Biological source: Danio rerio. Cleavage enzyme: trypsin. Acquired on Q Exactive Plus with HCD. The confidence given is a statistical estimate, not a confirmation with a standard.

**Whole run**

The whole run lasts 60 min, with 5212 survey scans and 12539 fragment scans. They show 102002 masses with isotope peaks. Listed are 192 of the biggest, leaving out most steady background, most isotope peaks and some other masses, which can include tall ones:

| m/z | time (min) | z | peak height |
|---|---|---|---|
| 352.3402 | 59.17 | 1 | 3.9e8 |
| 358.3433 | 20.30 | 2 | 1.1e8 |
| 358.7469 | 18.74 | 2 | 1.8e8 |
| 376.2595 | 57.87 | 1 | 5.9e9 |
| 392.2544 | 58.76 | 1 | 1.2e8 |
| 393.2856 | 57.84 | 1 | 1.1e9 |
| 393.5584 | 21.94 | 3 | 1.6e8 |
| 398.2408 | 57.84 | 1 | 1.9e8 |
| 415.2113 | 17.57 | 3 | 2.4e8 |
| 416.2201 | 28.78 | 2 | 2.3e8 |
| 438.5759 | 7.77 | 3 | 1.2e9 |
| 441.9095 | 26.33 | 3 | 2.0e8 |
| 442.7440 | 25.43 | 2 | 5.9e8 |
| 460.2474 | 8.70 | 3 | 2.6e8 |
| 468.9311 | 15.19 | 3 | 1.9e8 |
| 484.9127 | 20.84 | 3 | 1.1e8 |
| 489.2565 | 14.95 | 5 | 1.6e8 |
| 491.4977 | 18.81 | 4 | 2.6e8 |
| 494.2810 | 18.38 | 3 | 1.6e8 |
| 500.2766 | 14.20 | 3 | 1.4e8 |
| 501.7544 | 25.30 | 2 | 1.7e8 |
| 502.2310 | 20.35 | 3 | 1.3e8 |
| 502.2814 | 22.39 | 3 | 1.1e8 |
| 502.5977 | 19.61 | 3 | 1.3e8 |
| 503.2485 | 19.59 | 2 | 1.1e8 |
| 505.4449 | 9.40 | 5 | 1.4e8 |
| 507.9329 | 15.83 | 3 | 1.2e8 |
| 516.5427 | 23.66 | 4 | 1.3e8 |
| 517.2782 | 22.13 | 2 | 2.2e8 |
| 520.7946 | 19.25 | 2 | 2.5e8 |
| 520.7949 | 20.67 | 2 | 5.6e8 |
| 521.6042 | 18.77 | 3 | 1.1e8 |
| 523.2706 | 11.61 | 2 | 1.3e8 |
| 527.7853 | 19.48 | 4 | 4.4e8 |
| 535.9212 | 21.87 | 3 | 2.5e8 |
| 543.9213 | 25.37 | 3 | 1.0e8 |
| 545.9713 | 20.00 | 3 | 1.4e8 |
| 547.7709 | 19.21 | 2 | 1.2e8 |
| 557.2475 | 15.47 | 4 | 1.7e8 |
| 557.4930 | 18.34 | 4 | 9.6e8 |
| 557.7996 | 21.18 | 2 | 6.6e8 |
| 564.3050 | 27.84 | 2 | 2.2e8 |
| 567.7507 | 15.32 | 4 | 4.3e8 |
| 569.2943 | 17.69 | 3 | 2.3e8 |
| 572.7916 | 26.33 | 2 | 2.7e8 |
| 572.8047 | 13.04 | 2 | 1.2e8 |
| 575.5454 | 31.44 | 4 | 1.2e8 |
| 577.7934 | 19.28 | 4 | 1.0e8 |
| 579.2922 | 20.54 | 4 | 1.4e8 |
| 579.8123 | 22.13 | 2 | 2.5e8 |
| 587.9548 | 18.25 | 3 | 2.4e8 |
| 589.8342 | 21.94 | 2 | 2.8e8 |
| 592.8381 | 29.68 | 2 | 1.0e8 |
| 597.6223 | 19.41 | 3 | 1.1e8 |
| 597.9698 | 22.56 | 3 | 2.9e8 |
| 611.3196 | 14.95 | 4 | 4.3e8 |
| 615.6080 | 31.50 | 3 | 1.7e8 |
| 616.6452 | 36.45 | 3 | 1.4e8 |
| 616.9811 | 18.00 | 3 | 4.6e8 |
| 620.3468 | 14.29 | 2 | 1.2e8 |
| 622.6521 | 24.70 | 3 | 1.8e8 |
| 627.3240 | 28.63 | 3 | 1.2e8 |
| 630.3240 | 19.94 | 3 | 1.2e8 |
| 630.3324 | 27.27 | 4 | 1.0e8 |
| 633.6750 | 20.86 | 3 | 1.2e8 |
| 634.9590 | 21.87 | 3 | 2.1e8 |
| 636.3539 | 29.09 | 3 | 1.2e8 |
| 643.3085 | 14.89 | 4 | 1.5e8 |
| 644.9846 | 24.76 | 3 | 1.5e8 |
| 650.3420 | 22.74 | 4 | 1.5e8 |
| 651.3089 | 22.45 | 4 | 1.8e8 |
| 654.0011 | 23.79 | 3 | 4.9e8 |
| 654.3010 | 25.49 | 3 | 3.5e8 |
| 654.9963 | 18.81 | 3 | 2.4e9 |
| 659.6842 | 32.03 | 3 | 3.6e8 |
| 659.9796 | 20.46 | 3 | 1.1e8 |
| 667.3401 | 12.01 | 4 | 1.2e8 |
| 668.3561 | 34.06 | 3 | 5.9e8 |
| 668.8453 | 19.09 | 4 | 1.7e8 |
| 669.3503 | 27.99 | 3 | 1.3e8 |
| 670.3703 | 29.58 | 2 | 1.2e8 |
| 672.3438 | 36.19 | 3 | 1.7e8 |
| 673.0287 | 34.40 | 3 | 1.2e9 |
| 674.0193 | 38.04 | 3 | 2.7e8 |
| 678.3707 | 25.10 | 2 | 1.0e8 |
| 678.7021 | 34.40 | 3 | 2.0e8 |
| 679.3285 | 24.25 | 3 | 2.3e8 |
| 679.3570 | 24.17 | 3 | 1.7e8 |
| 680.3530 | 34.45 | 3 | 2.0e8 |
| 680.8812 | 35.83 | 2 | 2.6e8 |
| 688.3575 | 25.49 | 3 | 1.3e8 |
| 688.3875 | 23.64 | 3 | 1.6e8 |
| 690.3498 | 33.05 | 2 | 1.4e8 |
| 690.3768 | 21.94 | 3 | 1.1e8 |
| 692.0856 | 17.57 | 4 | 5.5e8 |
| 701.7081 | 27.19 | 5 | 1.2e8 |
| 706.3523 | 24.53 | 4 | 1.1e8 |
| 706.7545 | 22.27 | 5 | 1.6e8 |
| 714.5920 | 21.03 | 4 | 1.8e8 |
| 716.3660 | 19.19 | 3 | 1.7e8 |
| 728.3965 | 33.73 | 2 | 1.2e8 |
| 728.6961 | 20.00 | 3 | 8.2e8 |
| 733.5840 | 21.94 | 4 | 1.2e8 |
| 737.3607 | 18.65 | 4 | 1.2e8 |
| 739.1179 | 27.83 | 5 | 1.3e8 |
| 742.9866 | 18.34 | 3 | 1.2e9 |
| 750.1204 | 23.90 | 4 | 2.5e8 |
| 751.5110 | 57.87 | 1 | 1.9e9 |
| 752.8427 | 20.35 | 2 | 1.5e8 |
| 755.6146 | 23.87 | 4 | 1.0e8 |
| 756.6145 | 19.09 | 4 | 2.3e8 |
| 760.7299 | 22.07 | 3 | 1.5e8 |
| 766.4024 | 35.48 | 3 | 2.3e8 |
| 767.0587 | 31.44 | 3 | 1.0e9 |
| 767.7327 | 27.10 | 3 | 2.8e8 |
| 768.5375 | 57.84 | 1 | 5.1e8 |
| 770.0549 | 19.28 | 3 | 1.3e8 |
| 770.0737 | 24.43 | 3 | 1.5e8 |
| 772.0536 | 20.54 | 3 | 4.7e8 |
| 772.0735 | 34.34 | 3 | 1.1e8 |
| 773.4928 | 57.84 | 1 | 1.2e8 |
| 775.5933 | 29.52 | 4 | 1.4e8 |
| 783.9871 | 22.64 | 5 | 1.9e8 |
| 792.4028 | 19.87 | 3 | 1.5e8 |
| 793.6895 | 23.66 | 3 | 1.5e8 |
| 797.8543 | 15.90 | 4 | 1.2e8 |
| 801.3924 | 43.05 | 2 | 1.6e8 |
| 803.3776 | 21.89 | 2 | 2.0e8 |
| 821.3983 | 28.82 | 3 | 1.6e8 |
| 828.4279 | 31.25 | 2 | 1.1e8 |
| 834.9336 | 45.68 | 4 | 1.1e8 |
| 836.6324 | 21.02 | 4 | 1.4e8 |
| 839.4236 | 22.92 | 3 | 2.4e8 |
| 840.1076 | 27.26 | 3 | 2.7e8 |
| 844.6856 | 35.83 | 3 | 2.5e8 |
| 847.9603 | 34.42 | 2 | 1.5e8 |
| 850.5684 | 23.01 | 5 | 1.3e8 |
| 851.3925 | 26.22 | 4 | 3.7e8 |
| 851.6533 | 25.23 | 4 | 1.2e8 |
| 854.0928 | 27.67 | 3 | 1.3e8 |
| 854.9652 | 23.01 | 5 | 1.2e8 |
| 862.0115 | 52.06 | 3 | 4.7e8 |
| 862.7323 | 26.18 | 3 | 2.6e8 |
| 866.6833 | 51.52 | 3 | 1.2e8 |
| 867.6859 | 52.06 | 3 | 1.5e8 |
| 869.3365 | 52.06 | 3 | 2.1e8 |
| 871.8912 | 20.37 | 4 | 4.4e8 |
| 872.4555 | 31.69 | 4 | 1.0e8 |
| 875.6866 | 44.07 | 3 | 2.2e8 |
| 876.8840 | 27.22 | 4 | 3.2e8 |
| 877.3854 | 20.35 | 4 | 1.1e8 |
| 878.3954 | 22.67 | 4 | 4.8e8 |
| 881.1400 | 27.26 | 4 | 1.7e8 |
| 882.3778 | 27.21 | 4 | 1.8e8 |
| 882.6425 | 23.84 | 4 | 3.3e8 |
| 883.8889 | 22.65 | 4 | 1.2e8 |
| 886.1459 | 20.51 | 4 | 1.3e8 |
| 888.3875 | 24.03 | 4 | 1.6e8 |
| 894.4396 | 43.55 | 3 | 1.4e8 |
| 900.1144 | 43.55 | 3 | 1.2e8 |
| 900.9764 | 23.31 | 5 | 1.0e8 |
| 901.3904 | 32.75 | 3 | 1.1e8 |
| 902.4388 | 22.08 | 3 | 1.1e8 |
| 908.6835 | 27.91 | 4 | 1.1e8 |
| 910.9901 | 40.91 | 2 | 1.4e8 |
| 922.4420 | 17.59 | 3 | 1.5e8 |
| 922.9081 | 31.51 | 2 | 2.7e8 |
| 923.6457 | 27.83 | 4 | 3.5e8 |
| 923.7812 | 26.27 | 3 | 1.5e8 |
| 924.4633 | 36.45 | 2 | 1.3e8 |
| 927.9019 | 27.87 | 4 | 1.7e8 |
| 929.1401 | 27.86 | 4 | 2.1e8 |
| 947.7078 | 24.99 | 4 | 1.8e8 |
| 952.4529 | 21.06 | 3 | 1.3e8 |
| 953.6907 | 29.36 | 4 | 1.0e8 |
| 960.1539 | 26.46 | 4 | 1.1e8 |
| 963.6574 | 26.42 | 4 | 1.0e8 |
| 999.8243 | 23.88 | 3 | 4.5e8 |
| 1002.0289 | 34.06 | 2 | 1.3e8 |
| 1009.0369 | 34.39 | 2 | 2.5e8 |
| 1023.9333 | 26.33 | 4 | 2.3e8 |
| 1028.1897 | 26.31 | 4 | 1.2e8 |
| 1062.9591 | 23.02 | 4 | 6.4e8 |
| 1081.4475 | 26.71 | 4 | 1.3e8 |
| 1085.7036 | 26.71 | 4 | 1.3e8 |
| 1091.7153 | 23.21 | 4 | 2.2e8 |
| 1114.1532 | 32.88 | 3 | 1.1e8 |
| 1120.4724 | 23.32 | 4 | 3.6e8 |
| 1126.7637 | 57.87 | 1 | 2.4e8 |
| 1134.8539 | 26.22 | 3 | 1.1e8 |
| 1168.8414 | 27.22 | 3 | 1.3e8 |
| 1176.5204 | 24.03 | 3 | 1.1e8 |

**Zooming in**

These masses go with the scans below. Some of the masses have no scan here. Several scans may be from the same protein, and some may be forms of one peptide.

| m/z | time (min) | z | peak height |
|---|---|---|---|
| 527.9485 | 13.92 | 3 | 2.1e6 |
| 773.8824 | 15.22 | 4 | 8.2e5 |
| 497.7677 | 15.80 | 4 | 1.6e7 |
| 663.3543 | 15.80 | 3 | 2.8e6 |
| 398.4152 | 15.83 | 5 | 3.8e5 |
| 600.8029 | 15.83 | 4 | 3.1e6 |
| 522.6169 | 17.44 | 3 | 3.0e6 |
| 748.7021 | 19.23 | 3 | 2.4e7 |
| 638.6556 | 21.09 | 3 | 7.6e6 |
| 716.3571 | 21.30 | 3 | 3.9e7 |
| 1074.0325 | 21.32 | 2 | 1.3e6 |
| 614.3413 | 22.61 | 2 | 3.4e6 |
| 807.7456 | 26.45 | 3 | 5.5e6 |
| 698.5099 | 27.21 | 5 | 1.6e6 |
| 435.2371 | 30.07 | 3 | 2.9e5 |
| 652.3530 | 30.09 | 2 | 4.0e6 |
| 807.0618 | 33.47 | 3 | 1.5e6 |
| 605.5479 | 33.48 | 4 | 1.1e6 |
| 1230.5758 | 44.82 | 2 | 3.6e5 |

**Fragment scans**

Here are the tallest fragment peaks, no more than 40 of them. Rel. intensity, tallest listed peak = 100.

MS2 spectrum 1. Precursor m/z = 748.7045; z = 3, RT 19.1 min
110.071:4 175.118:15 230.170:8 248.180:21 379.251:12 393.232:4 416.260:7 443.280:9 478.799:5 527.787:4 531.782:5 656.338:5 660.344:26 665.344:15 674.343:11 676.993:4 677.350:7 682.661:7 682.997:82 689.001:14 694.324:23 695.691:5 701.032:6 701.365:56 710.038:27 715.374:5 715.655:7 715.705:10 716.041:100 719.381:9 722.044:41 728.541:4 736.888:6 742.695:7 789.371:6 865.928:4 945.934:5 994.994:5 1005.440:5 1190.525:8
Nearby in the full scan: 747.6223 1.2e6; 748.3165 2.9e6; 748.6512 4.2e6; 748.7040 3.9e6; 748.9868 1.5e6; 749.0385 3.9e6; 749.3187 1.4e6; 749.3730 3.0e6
Peak identities:
175.12	y1 +R
416.26	y3 +LQ
674.34	y5 +EE
789.37	y6 +D
1005.44	y8 +SE
1190.53	y10 +GQ
527.79	b5(2+)
656.34	y5-H2O
379.25	b3-H3PO4(2+)
443.28	b4-H3PO4(2+)
478.80	b5-H3PO4(2+)
736.89	b10-H3PO4(2+)
865.93	b12-H3PO4(2+)
716.04	precursor-H3PO4(3+)
742.70	precursor-H2O(3+)
230.17	tag ion
Putative peptide: [TMT6plex]-K[TMT6plex]TS[Phospho]QAGQSEDEELQR (favoured); alternatively [TMT6plex]-K[TMT6plex]T[Phospho]SQAGQSEDEELQR (outside chance)
Positional isomers that this scan does not fully resolve.
Protein: Protein-methionine sulfoxide oxidase mical3a (mical3a, F1QH17)

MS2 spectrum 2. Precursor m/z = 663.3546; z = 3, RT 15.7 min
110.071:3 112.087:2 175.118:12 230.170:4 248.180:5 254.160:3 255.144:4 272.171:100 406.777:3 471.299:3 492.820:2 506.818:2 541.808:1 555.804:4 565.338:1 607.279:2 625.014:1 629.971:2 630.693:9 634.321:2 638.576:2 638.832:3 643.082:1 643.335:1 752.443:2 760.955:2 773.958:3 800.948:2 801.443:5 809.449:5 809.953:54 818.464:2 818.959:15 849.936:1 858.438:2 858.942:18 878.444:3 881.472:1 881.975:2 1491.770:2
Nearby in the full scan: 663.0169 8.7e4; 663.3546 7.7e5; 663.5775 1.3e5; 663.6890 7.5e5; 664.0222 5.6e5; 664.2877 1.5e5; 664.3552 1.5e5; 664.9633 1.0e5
Peak identities:
175.12	y1 +R
272.17	y2 +P
878.44	y8
555.80	b5(2+)
858.94	b11(2+)
254.16	y2-H2O
255.14	y2-NH3
406.78	b3-H3PO4(2+)
471.30	b4-H3PO4(2+)
506.82	b5-H3PO4(2+)
752.44	b10-H3PO4(2+)
809.95	b11-H3PO4(2+)
849.94	b11-H2O(2+)
630.69	precursor-H3PO4(3+)
607.28	PLGSHD internal
110.07	imm H
112.09	imm R-NH3
230.17	tag ion
Putative peptide: [TMT6plex]-RK[TMT6plex]S[Phospho]EAPLGSHDPR (secure)
Protein: 1-phosphatidylinositol 3-phosphate 5-kinase (pikfyve, A0A8M3BCH5)

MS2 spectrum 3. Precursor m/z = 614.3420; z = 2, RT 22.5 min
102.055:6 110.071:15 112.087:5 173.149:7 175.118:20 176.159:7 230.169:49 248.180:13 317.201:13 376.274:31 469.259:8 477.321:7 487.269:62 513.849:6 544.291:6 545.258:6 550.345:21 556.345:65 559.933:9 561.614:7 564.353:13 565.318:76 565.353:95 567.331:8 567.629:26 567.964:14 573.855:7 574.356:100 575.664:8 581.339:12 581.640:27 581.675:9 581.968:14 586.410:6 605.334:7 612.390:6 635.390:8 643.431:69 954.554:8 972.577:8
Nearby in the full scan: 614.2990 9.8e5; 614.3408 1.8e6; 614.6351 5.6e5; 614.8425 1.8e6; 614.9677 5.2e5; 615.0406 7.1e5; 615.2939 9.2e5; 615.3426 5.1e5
Peak identities:
376.27	y1 +K[TMT6plex]
643.43	y4 +PGL
317.20	b1 +[TMT6plex]-S
487.27	b3-H3PO4
565.35	precursor-H3PO4(2+)
605.33	precursor-H2O(2+)
230.17	tag ion
Putative peptide: [TMT6plex]-SST[Phospho]PGLK[TMT6plex] (uncertain); alternatively [TMT6plex]-SS[Phospho]TPGLK[TMT6plex] (outside chance)
Positional isomers that this scan does not fully resolve.
Protein: Transducin-like enhancer protein 3-B (tle3b, O13168) (or a close relative)

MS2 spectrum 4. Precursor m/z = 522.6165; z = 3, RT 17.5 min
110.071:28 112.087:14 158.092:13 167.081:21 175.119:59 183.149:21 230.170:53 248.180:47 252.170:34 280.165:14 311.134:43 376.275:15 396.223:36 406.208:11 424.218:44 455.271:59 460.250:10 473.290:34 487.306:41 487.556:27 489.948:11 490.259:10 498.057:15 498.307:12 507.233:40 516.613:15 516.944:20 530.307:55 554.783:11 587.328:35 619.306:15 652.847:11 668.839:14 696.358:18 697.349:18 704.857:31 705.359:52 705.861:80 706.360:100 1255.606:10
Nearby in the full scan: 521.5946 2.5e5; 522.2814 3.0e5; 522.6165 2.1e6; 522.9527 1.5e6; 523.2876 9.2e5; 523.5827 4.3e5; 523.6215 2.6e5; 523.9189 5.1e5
Peak identities:
175.12	y1 +R
507.23	y4 +NMS
490.26	y6(2+) +K[TMT6plex]D
554.78	y7(2+) +E
619.31	y8(2+) +E
587.33	b3 +[TMT6plex]-VEE
530.31	b5(2+) +K[TMT6plex]D
652.85	b7(2+) +NM
696.36	b8(2+) +S
158.09	y1-NH3
516.61	precursor-H2O(3+)
516.94	precursor-NH3(3+)
112.09	imm R-NH3
230.17	tag ion
Putative peptide: [TMT6plex]-VEEK[TMT6plex]DNMSR (secure)
Protein: Transducin-like enhancer protein 3-B (tle3b, O13168)

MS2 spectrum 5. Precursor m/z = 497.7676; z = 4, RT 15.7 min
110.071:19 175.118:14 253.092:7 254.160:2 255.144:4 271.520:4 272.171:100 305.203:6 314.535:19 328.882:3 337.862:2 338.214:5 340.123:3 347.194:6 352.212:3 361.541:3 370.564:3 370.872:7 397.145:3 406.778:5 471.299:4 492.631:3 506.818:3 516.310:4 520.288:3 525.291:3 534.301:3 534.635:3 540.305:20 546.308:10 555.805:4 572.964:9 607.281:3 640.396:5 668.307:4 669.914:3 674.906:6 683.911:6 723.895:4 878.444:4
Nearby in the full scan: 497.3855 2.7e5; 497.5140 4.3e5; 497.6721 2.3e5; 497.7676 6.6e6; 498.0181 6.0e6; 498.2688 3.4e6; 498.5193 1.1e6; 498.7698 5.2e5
The same neutral mass as scan 2, at another charge and at about the same time. Shared peaks include that scan's b5(2+), y1, y2 and y8.
Peak identities:
175.12	y1 +R
272.17	y2 +P
668.31	y6
878.44	y8 +PL
520.29	b4(2+)
347.19	b4(3+)
555.81	b5(2+) +A
370.87	b5(3+)
572.96	b11(3+)
254.16	y2-H2O
255.14	y2-NH3
406.78	b3-H3PO4(2+)
471.30	b4-H3PO4(2+)
506.82	b5-H3PO4(2+)
640.40	b8-H3PO4(2+)
683.91	b9-H3PO4(2+)
723.90	b9-H2O(2+)
253.09	HD internal
340.12	SHD internal
397.15	GSHD internal
607.28	PLGSHD internal
110.07	imm H
Putative peptide: [TMT6plex]-RK[TMT6plex]S[Phospho]EAPLGSHDPR (secure)
Protein: 1-phosphatidylinositol 3-phosphate 5-kinase (pikfyve, A0A8M3BCH5)

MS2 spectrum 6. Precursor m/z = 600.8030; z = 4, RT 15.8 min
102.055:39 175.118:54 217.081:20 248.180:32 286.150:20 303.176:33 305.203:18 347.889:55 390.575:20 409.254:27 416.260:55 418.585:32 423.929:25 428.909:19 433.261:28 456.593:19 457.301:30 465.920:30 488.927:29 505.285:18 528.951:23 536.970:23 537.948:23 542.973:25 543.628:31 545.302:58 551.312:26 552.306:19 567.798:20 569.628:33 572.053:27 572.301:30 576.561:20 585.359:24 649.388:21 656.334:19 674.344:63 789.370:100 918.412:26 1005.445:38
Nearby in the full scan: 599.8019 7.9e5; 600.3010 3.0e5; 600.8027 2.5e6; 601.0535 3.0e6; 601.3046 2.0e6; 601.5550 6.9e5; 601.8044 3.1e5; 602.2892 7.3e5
Peak identities:
175.12	y1 +R
303.18	y2 +Q
416.26	y3 +L
545.30	y4 +E
674.34	y5 +E
789.37	y6 +D
918.41	y7 +E
1005.45	y8 +S
465.92	b8(3+)
537.95	b10(3+) +SE
286.15	y2-NH3
656.33	y5-H2O
457.30	b4-H3PO4(2+)
585.36	b7-H3PO4(2+)
649.39	b8-H3PO4(2+)
217.08	SE internal
102.06	imm E
Putative peptide: [TMT6plex]-RK[TMT6plex]TS[Phospho]QAGQSEDEELQR (favoured); alternatively [TMT6plex]-RK[TMT6plex]T[Phospho]SQAGQSEDEELQR (outside chance)
Positional isomers that this scan does not fully resolve.
Protein: Protein-methionine sulfoxide oxidase mical3a (mical3a, F1QH17)

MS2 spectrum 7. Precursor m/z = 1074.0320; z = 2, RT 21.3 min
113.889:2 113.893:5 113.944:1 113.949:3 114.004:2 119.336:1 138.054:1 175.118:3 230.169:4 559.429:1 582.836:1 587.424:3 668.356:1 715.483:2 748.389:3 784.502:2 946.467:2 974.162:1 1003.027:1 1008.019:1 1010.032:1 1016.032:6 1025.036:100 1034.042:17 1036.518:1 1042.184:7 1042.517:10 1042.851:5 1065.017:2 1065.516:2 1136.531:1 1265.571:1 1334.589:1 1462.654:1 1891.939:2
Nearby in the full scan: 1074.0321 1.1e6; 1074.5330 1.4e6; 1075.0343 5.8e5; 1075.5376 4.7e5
Peak identities:
175.12	y1 +R
748.39	y7
1136.53	y10 +C[Carbamidomethyl]VE
1265.57	y11 +E
587.42	b1 +[TMT6plex]-K[TMT6plex]
715.48	b2 +Q
1334.59	y12-H3PO4
1462.65	y13-H3PO4
784.50	b3-H3PO4
559.43	a1
1025.04	precursor-H3PO4(2+)
1065.02	precursor-H2O(2+)
1065.52	precursor-NH3(2+)
230.17	tag ion
Putative peptide: [TMT6plex]-K[TMT6plex]QS[Phospho]EC[Carbamidomethyl]VEASSNITR (probable)
Protein: Protein 4.1b isoform X1 (epb41b, A0AC58HFH4)

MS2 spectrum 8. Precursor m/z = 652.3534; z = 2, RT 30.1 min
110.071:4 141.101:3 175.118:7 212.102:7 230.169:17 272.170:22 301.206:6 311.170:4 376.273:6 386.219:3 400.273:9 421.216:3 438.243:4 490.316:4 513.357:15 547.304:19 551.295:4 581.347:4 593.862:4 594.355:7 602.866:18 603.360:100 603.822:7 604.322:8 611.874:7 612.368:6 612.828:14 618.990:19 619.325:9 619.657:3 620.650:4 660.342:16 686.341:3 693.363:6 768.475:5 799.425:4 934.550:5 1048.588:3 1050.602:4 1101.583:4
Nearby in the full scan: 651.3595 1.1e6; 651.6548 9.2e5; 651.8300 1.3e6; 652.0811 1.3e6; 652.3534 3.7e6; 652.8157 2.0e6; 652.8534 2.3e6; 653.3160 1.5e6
Peak identities:
175.12	y1 +R
272.17	y2 +P
301.21	b1 +[TMT6plex]-A
400.27	b2 +V
513.36	b3 +L
768.48	b6 +PGT
438.24	y4-H3PO4
693.36	y7-H3PO4
934.55	b8-H3PO4
603.36	precursor-H3PO4(2+)
230.17	tag ion
Putative peptide: [TMT6plex]-AVLPGTPS[Phospho]PR (secure)
Protein: Son of sevenless homolog 2 (sos2, F1R019)

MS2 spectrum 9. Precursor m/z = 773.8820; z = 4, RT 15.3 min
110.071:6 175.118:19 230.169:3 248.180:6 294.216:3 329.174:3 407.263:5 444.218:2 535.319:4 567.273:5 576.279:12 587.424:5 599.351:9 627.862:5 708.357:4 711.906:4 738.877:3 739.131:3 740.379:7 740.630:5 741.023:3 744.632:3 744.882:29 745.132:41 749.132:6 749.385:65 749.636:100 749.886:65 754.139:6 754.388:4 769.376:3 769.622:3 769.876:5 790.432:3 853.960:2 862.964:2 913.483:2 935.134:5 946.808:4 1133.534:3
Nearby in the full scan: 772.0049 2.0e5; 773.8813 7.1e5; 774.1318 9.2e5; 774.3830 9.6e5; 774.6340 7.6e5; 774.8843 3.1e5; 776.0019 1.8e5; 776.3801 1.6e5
Peak identities:
175.12	y1 +R
444.22	y4 +PGD
329.17	y6(2+) +GR
576.28	y12(2+)
587.42	b1 +[TMT6plex]-K[TMT6plex]
294.22	b1(2+)
407.26	b3(2+) +PE
535.32	b5(2+) +QQ
599.35	b6(2+) +Q
627.86	b7(2+) +G
711.91	b9(2+) +PA
1133.53	y12-H2O
567.27	y12-H2O(2+)
853.96	b12-H3PO4(2+)
749.39	precursor-H3PO4(4+)
769.38	precursor-H2O(4+)
769.62	precursor-NH3(4+)
110.07	imm H
230.17	tag ion
749.64	precursor-H3PO4(4+)+i
749.89	precursor-H3PO4(4+)+2i
769.88	precursor-NH3(4+)+i
Putative peptide: [TMT6plex]-K[TMT6plex]PEQQQGPASS[Phospho]QHPGGPGEGRPGDR (uncertain); alternatively [TMT6plex]-K[TMT6plex]PEQQQGPAS[Phospho]SQHPGGPGEGRPGDR (uncertain)
Positional isomers that this scan does not fully resolve.
Protein: SERPINE1 mRNA-binding protein 1 isoform X1 (serbp1b, E7EYQ0)

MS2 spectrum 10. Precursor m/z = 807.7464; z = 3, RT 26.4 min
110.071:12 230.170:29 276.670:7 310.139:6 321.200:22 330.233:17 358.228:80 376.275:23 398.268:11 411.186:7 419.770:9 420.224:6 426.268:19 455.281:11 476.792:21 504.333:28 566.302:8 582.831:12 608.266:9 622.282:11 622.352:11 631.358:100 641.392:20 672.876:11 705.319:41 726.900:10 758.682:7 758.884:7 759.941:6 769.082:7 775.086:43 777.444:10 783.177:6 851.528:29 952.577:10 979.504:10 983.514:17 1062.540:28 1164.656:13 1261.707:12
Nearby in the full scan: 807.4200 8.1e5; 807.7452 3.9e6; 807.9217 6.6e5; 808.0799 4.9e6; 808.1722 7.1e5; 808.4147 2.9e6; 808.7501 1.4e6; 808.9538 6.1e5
Peak identities:
376.28	y1 +K[TMT6plex]
504.33	y2 +Q
641.39	y3 +H
321.20	y3(2+)
851.53	y5 +PL
426.27	y5(2+)
952.58	y6 +T
476.79	y6(2+)
1164.66	y8 +PD
582.83	y8(2+)
1261.71	y9 +P
631.36	y9(2+)
358.23	b1 +[TMT6plex]-Q
455.28	b2 +P
777.44	b5 +PPQ
979.50	b7 +SD
622.35	y9-H2O(2+)
672.88	y10-H3PO4(2+)
983.51	y16-H3PO4(2+)
1062.54	b8-H3PO4
330.23	a1
775.09	precursor-H3PO4(3+)
310.14	PPD internal
411.19	PPDT internal
420.22	PPPQ internal
622.28	PPPQSD internal
110.07	imm H
230.17	tag ion
Putative peptide: [TMT6plex]-QPPPQSDT[Phospho]PPDTPLHQK[TMT6plex] (secure)
Protein: Tyrosine-protein phosphatase non-receptor type 9 (ptpn9b, F1QTI4)

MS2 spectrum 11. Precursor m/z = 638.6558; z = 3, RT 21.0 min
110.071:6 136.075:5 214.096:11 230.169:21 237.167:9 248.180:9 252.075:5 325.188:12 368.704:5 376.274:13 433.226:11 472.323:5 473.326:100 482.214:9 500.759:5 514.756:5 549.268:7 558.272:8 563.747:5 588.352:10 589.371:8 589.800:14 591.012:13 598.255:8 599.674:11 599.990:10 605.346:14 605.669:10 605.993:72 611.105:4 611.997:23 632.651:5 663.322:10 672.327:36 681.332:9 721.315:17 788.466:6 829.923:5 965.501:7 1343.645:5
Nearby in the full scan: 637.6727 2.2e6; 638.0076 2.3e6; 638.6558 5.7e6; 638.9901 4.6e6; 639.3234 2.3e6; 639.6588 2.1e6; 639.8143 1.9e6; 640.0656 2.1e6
Peak identities:
376.27	y1 +K[TMT6plex]
473.33	y2 +P
237.17	y2(2+)
588.35	y3 +D
788.47	y5 +SL
482.21	b6(2+)
563.75	b7(2+) +Y
721.32	b10(2+) +SLD
325.19	b4-H3PO4(2+)
368.70	b5-H3PO4(2+)
433.23	b6-H3PO4(2+)
514.76	b7-H3PO4(2+)
558.27	b8-H3PO4(2+)
598.26	b8-H2O(2+)
1343.65	b10-H3PO4
672.33	b10-H3PO4(2+)
605.99	precursor-H3PO4(3+)
632.65	precursor-H2O(3+)
110.07	imm H
136.08	imm Y
230.17	tag ion
Putative peptide: [TMT6plex]-HRGS[Phospho]SEYSLDPK[TMT6plex] (probable)
Protein: Transducin-like enhancer protein 3-B (tle3b, O13168)

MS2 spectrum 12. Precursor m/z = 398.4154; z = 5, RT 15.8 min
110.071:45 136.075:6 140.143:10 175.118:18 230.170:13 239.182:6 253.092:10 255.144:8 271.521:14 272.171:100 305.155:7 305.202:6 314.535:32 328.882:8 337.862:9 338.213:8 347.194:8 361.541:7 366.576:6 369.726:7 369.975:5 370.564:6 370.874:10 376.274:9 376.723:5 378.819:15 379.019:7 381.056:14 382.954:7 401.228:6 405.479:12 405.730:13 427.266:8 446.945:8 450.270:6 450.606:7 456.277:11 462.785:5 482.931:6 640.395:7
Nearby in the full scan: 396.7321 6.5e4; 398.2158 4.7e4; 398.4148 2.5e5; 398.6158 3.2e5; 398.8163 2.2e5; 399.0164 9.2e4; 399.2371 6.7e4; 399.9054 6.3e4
Peak identities:
175.12	y1 +R
272.17	y2 +P
255.14	y2-NH3
640.40	b8-H2O(2+)
378.82	precursor-H3PO4(5+)
110.07	imm H
230.17	tag ion
379.02	precursor-H3PO4(5+)+i
Putative peptide: [TMT6plex]-RK[TMT6plex]SEAPLGS[Phospho]HDPR (outside chance); alternatively [TMT6plex]-RK[TMT6plex]S[Phospho]EAPLGSHDPR (outside chance)
Positional isomers that this scan does not fully resolve.
Protein: 1-phosphatidylinositol 3-phosphate 5-kinase (pikfyve, A0A8M3BCH5), if the peptide is right

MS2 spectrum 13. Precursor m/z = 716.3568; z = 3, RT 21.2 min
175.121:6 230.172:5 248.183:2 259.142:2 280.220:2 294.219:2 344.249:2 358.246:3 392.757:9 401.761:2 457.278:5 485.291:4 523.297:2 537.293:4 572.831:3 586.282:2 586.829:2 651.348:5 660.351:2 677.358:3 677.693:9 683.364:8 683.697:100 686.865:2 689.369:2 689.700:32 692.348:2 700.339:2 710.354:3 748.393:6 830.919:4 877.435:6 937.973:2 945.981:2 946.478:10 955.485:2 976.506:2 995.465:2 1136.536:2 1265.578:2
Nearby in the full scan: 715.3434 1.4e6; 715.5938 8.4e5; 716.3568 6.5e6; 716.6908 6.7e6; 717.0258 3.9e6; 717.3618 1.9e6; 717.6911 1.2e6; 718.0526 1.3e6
Same neutral mass as scan 7, in a different charge state and at about the same time. Shared peaks include that scan's y1, y7, y10 and y11.
Peak identities:
175.12	y1 +R
677.36	y6
748.39	y7 +A
877.44	y8 +E
976.51	y9 +V
1136.54	y10 +C[Carbamidomethyl]
1265.58	y11 +E
294.22	b1(2+) +[TMT6plex]-K[TMT6plex]
358.25	b2(2+) +Q
586.28	b5(2+) +S[Phospho]EC[Carbamidomethyl]
700.34	b7(2+) +VE
259.14	y2-NH3
392.76	b3-H3PO4(2+)
457.28	b4-H3PO4(2+)
537.29	b5-H3PO4(2+)
586.83	b6-H3PO4(2+)
651.35	b7-H3PO4(2+)
686.87	b8-H3PO4(2+)
830.92	b11-H3PO4(2+)
683.70	precursor-H3PO4(3+)
710.35	precursor-H2O(3+)
230.17	tag ion
Putative peptide: [TMT6plex]-K[TMT6plex]QS[Phospho]EC[Carbamidomethyl]VEASSNITR (secure)
Protein: Protein 4.1b isoform X1 (epb41b, A0AC58HFH4)

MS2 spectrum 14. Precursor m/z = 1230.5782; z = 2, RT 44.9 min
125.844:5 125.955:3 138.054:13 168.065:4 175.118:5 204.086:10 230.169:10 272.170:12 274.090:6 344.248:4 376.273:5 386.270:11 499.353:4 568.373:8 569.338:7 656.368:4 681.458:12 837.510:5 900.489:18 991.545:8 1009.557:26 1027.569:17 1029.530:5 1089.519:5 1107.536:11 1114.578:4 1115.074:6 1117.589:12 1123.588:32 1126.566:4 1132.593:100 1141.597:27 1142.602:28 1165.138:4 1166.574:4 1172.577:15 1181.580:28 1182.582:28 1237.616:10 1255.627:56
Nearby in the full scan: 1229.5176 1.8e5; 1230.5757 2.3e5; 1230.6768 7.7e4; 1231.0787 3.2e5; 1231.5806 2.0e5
Peak identities:
175.12	y1 +R
272.17	y2 +P
569.34	y5 +PLS
656.37	y6 +S
900.49	y8 +PF
1029.53	y9 +E
1255.63	y11 +PE
386.27	b1 +[TMT6plex]-R
499.35	b2 +L
1237.62	y11-H2O
568.37	b3-H3PO4
681.46	b4-H3PO4
1107.54	b8-H3PO4
1181.58	precursor-H3PO4(2+)
230.17	tag ion
Putative peptide: [TMT6plex]-RLS[Phospho]ISS[Phospho]GDPEEPFSPLSPR (uncertain); alternatively [TMT6plex]-RLS[Phospho]IS[Phospho]SGDPEEPFSPLSPR (uncertain)
Positional isomers that this scan does not fully resolve.
Protein: Lymphocyte specific protein 1 b isoform 1 (lsp1b, A0A0G2KYR2)

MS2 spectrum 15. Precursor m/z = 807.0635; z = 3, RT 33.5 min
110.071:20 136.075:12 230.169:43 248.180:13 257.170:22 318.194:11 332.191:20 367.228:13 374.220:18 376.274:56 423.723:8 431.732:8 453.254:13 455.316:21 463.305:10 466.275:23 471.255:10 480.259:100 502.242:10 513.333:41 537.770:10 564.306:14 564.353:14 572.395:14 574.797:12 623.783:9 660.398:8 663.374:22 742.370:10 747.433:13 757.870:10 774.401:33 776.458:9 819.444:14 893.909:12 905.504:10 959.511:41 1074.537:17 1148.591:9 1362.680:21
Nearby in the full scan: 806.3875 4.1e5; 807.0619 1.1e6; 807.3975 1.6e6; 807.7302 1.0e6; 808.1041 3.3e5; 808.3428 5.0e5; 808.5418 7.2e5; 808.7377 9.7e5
Peak identities:
376.27	y1 +K[TMT6plex]
513.33	y2 +H
257.17	y2(2+)
660.40	y3 +F
747.43	y4 +S
374.22	y4(2+)
431.73	y5(2+) +D
959.51	y6 +P
480.26	y6(2+)
367.23	b1 +[TMT6plex]-H
502.24	b7(2+)
623.78	b10(2+) +AGD
471.26	y6-H2O(2+)
564.31	b4-H3PO4
663.37	b5-H3PO4
332.19	b5-H3PO4(2+)
776.46	b6-H3PO4
905.50	b7-H3PO4
453.25	b7-H3PO4(2+)
1148.59	b10-H3PO4
574.80	b10-H3PO4(2+)
1362.68	b12-H3PO4
774.40	precursor-H3PO4(3+)
110.07	imm H
230.17	tag ion
Putative peptide: [TMT6plex]-HAGS[Phospho]VIEAGDVDPDSFHK[TMT6plex] (secure)
Protein: SERPINE1 mRNA-binding protein 1 isoform X1 (serbp1b, E7EYQ0)

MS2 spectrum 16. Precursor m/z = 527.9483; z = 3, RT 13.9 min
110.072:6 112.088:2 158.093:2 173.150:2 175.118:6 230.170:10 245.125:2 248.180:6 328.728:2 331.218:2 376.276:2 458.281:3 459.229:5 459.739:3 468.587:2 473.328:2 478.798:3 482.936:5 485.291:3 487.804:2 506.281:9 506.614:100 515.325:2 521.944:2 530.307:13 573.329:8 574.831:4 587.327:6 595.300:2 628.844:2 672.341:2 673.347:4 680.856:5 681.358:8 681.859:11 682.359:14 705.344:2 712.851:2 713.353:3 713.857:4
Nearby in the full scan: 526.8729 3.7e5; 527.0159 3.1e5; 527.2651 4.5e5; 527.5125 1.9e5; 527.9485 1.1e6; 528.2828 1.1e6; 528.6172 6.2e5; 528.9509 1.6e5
Relative to scan 4, this peptide measures about 16.00 Da heavier. The peaks in common include that scan's b3, b5(2+) and y1.
Peak identities:
175.12	y1 +R
458.28	b2 +[TMT6plex]-VE
587.33	b3 +E
530.31	b5(2+) +K[TMT6plex]D
158.09	y1-NH3
245.13	y2-NH3
459.23	y4-CH4SO
506.61	precursor-CH4SO(3+)
521.94	precursor-H2O(3+)
112.09	imm R-NH3
230.17	tag ion
Putative peptide: [TMT6plex]-VEEK[TMT6plex]DNM[Oxidation]SR (probable)
Protein: Transducin-like enhancer protein 3-B (tle3b, O13168)

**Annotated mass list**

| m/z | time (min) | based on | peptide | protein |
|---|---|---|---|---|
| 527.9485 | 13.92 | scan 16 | [TMT6plex]-VEEK[TMT6plex]DNM[Oxidation]SR | tle3b |
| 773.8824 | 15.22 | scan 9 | [TMT6plex]-K[TMT6plex]PEQQQGPASS[Phospho]QHPGGPGEGRPGDR (site uncertain) | serbp1b |
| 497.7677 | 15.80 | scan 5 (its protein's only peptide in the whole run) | [TMT6plex]-RK[TMT6plex]S[Phospho]EAPLGSHDPR | pikfyve (rests on one peptide) |
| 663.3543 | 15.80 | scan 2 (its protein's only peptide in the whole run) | [TMT6plex]-RK[TMT6plex]S[Phospho]EAPLGSHDPR | pikfyve (rests on one peptide) |
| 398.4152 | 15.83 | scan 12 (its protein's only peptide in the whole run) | [TMT6plex]-RK[TMT6plex]SEAPLGS[Phospho]HDPR (only a guess) | pikfyve, if the peptide is right (rests on one peptide) |
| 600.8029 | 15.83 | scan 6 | [TMT6plex]-RK[TMT6plex]TS[Phospho]QAGQSEDEELQR (site uncertain) | mical3a |
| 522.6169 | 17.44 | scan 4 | [TMT6plex]-VEEK[TMT6plex]DNMSR | tle3b |
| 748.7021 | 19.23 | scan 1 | [TMT6plex]-K[TMT6plex]TS[Phospho]QAGQSEDEELQR (site uncertain) | mical3a |
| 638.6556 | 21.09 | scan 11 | [TMT6plex]-HRGS[Phospho]SEYSLDPK[TMT6plex] | tle3b |
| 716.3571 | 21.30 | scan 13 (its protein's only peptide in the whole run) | [TMT6plex]-K[TMT6plex]QS[Phospho]EC[Carbamidomethyl]VEASSNITR | epb41b (rests on one peptide) |
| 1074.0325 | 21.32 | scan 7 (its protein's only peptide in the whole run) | [TMT6plex]-K[TMT6plex]QS[Phospho]EC[Carbamidomethyl]VEASSNITR | epb41b (rests on one peptide) |
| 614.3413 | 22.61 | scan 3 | [TMT6plex]-SST[Phospho]PGLK[TMT6plex] (site uncertain) | tle3b (or a close relative) |
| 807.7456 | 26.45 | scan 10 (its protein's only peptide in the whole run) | [TMT6plex]-QPPPQSDT[Phospho]PPDTPLHQK[TMT6plex] | ptpn9b (rests on one peptide) |
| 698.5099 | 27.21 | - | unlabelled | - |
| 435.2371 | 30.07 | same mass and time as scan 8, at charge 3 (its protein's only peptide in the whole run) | [TMT6plex]-AVLPGTPS[Phospho]PR | sos2 (rests on one peptide) |
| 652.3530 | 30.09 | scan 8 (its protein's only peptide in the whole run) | [TMT6plex]-AVLPGTPS[Phospho]PR | sos2 (rests on one peptide) |
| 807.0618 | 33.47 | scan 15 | [TMT6plex]-HAGS[Phospho]VIEAGDVDPDSFHK[TMT6plex] | serbp1b |
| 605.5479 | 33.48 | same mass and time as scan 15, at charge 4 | [TMT6plex]-HAGS[Phospho]VIEAGDVDPDSFHK[TMT6plex] | serbp1b |
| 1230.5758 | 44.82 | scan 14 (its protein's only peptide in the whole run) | [TMT6plex]-RLS[Phospho]ISS[Phospho]GDPEEPFSPLSPR (site uncertain) | lsp1b (rests on one peptide) |

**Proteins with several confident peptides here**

- Scans 1 and 6: 2 peptides of Protein-methionine sulfoxide oxidase mical3a (mical3a, F1QH17). These scans cover residues 687-702 of its 1994 residues.
- Scans 3, 4, 11 and 16: 3 peptides of Transducin-like enhancer protein 3-B (tle3b, O13168). These scans cover residues 224-235, 239-247 and 320-326 of its 771 residues. 1 of the peptides could also come from a close relative.
- Scans 9 and 15: 2 peptides of SERPINE1 mRNA-binding protein 1 isoform X1 (serbp1b, E7EYQ0). These scans cover residues 93-117 and 310-327 of its 410 residues.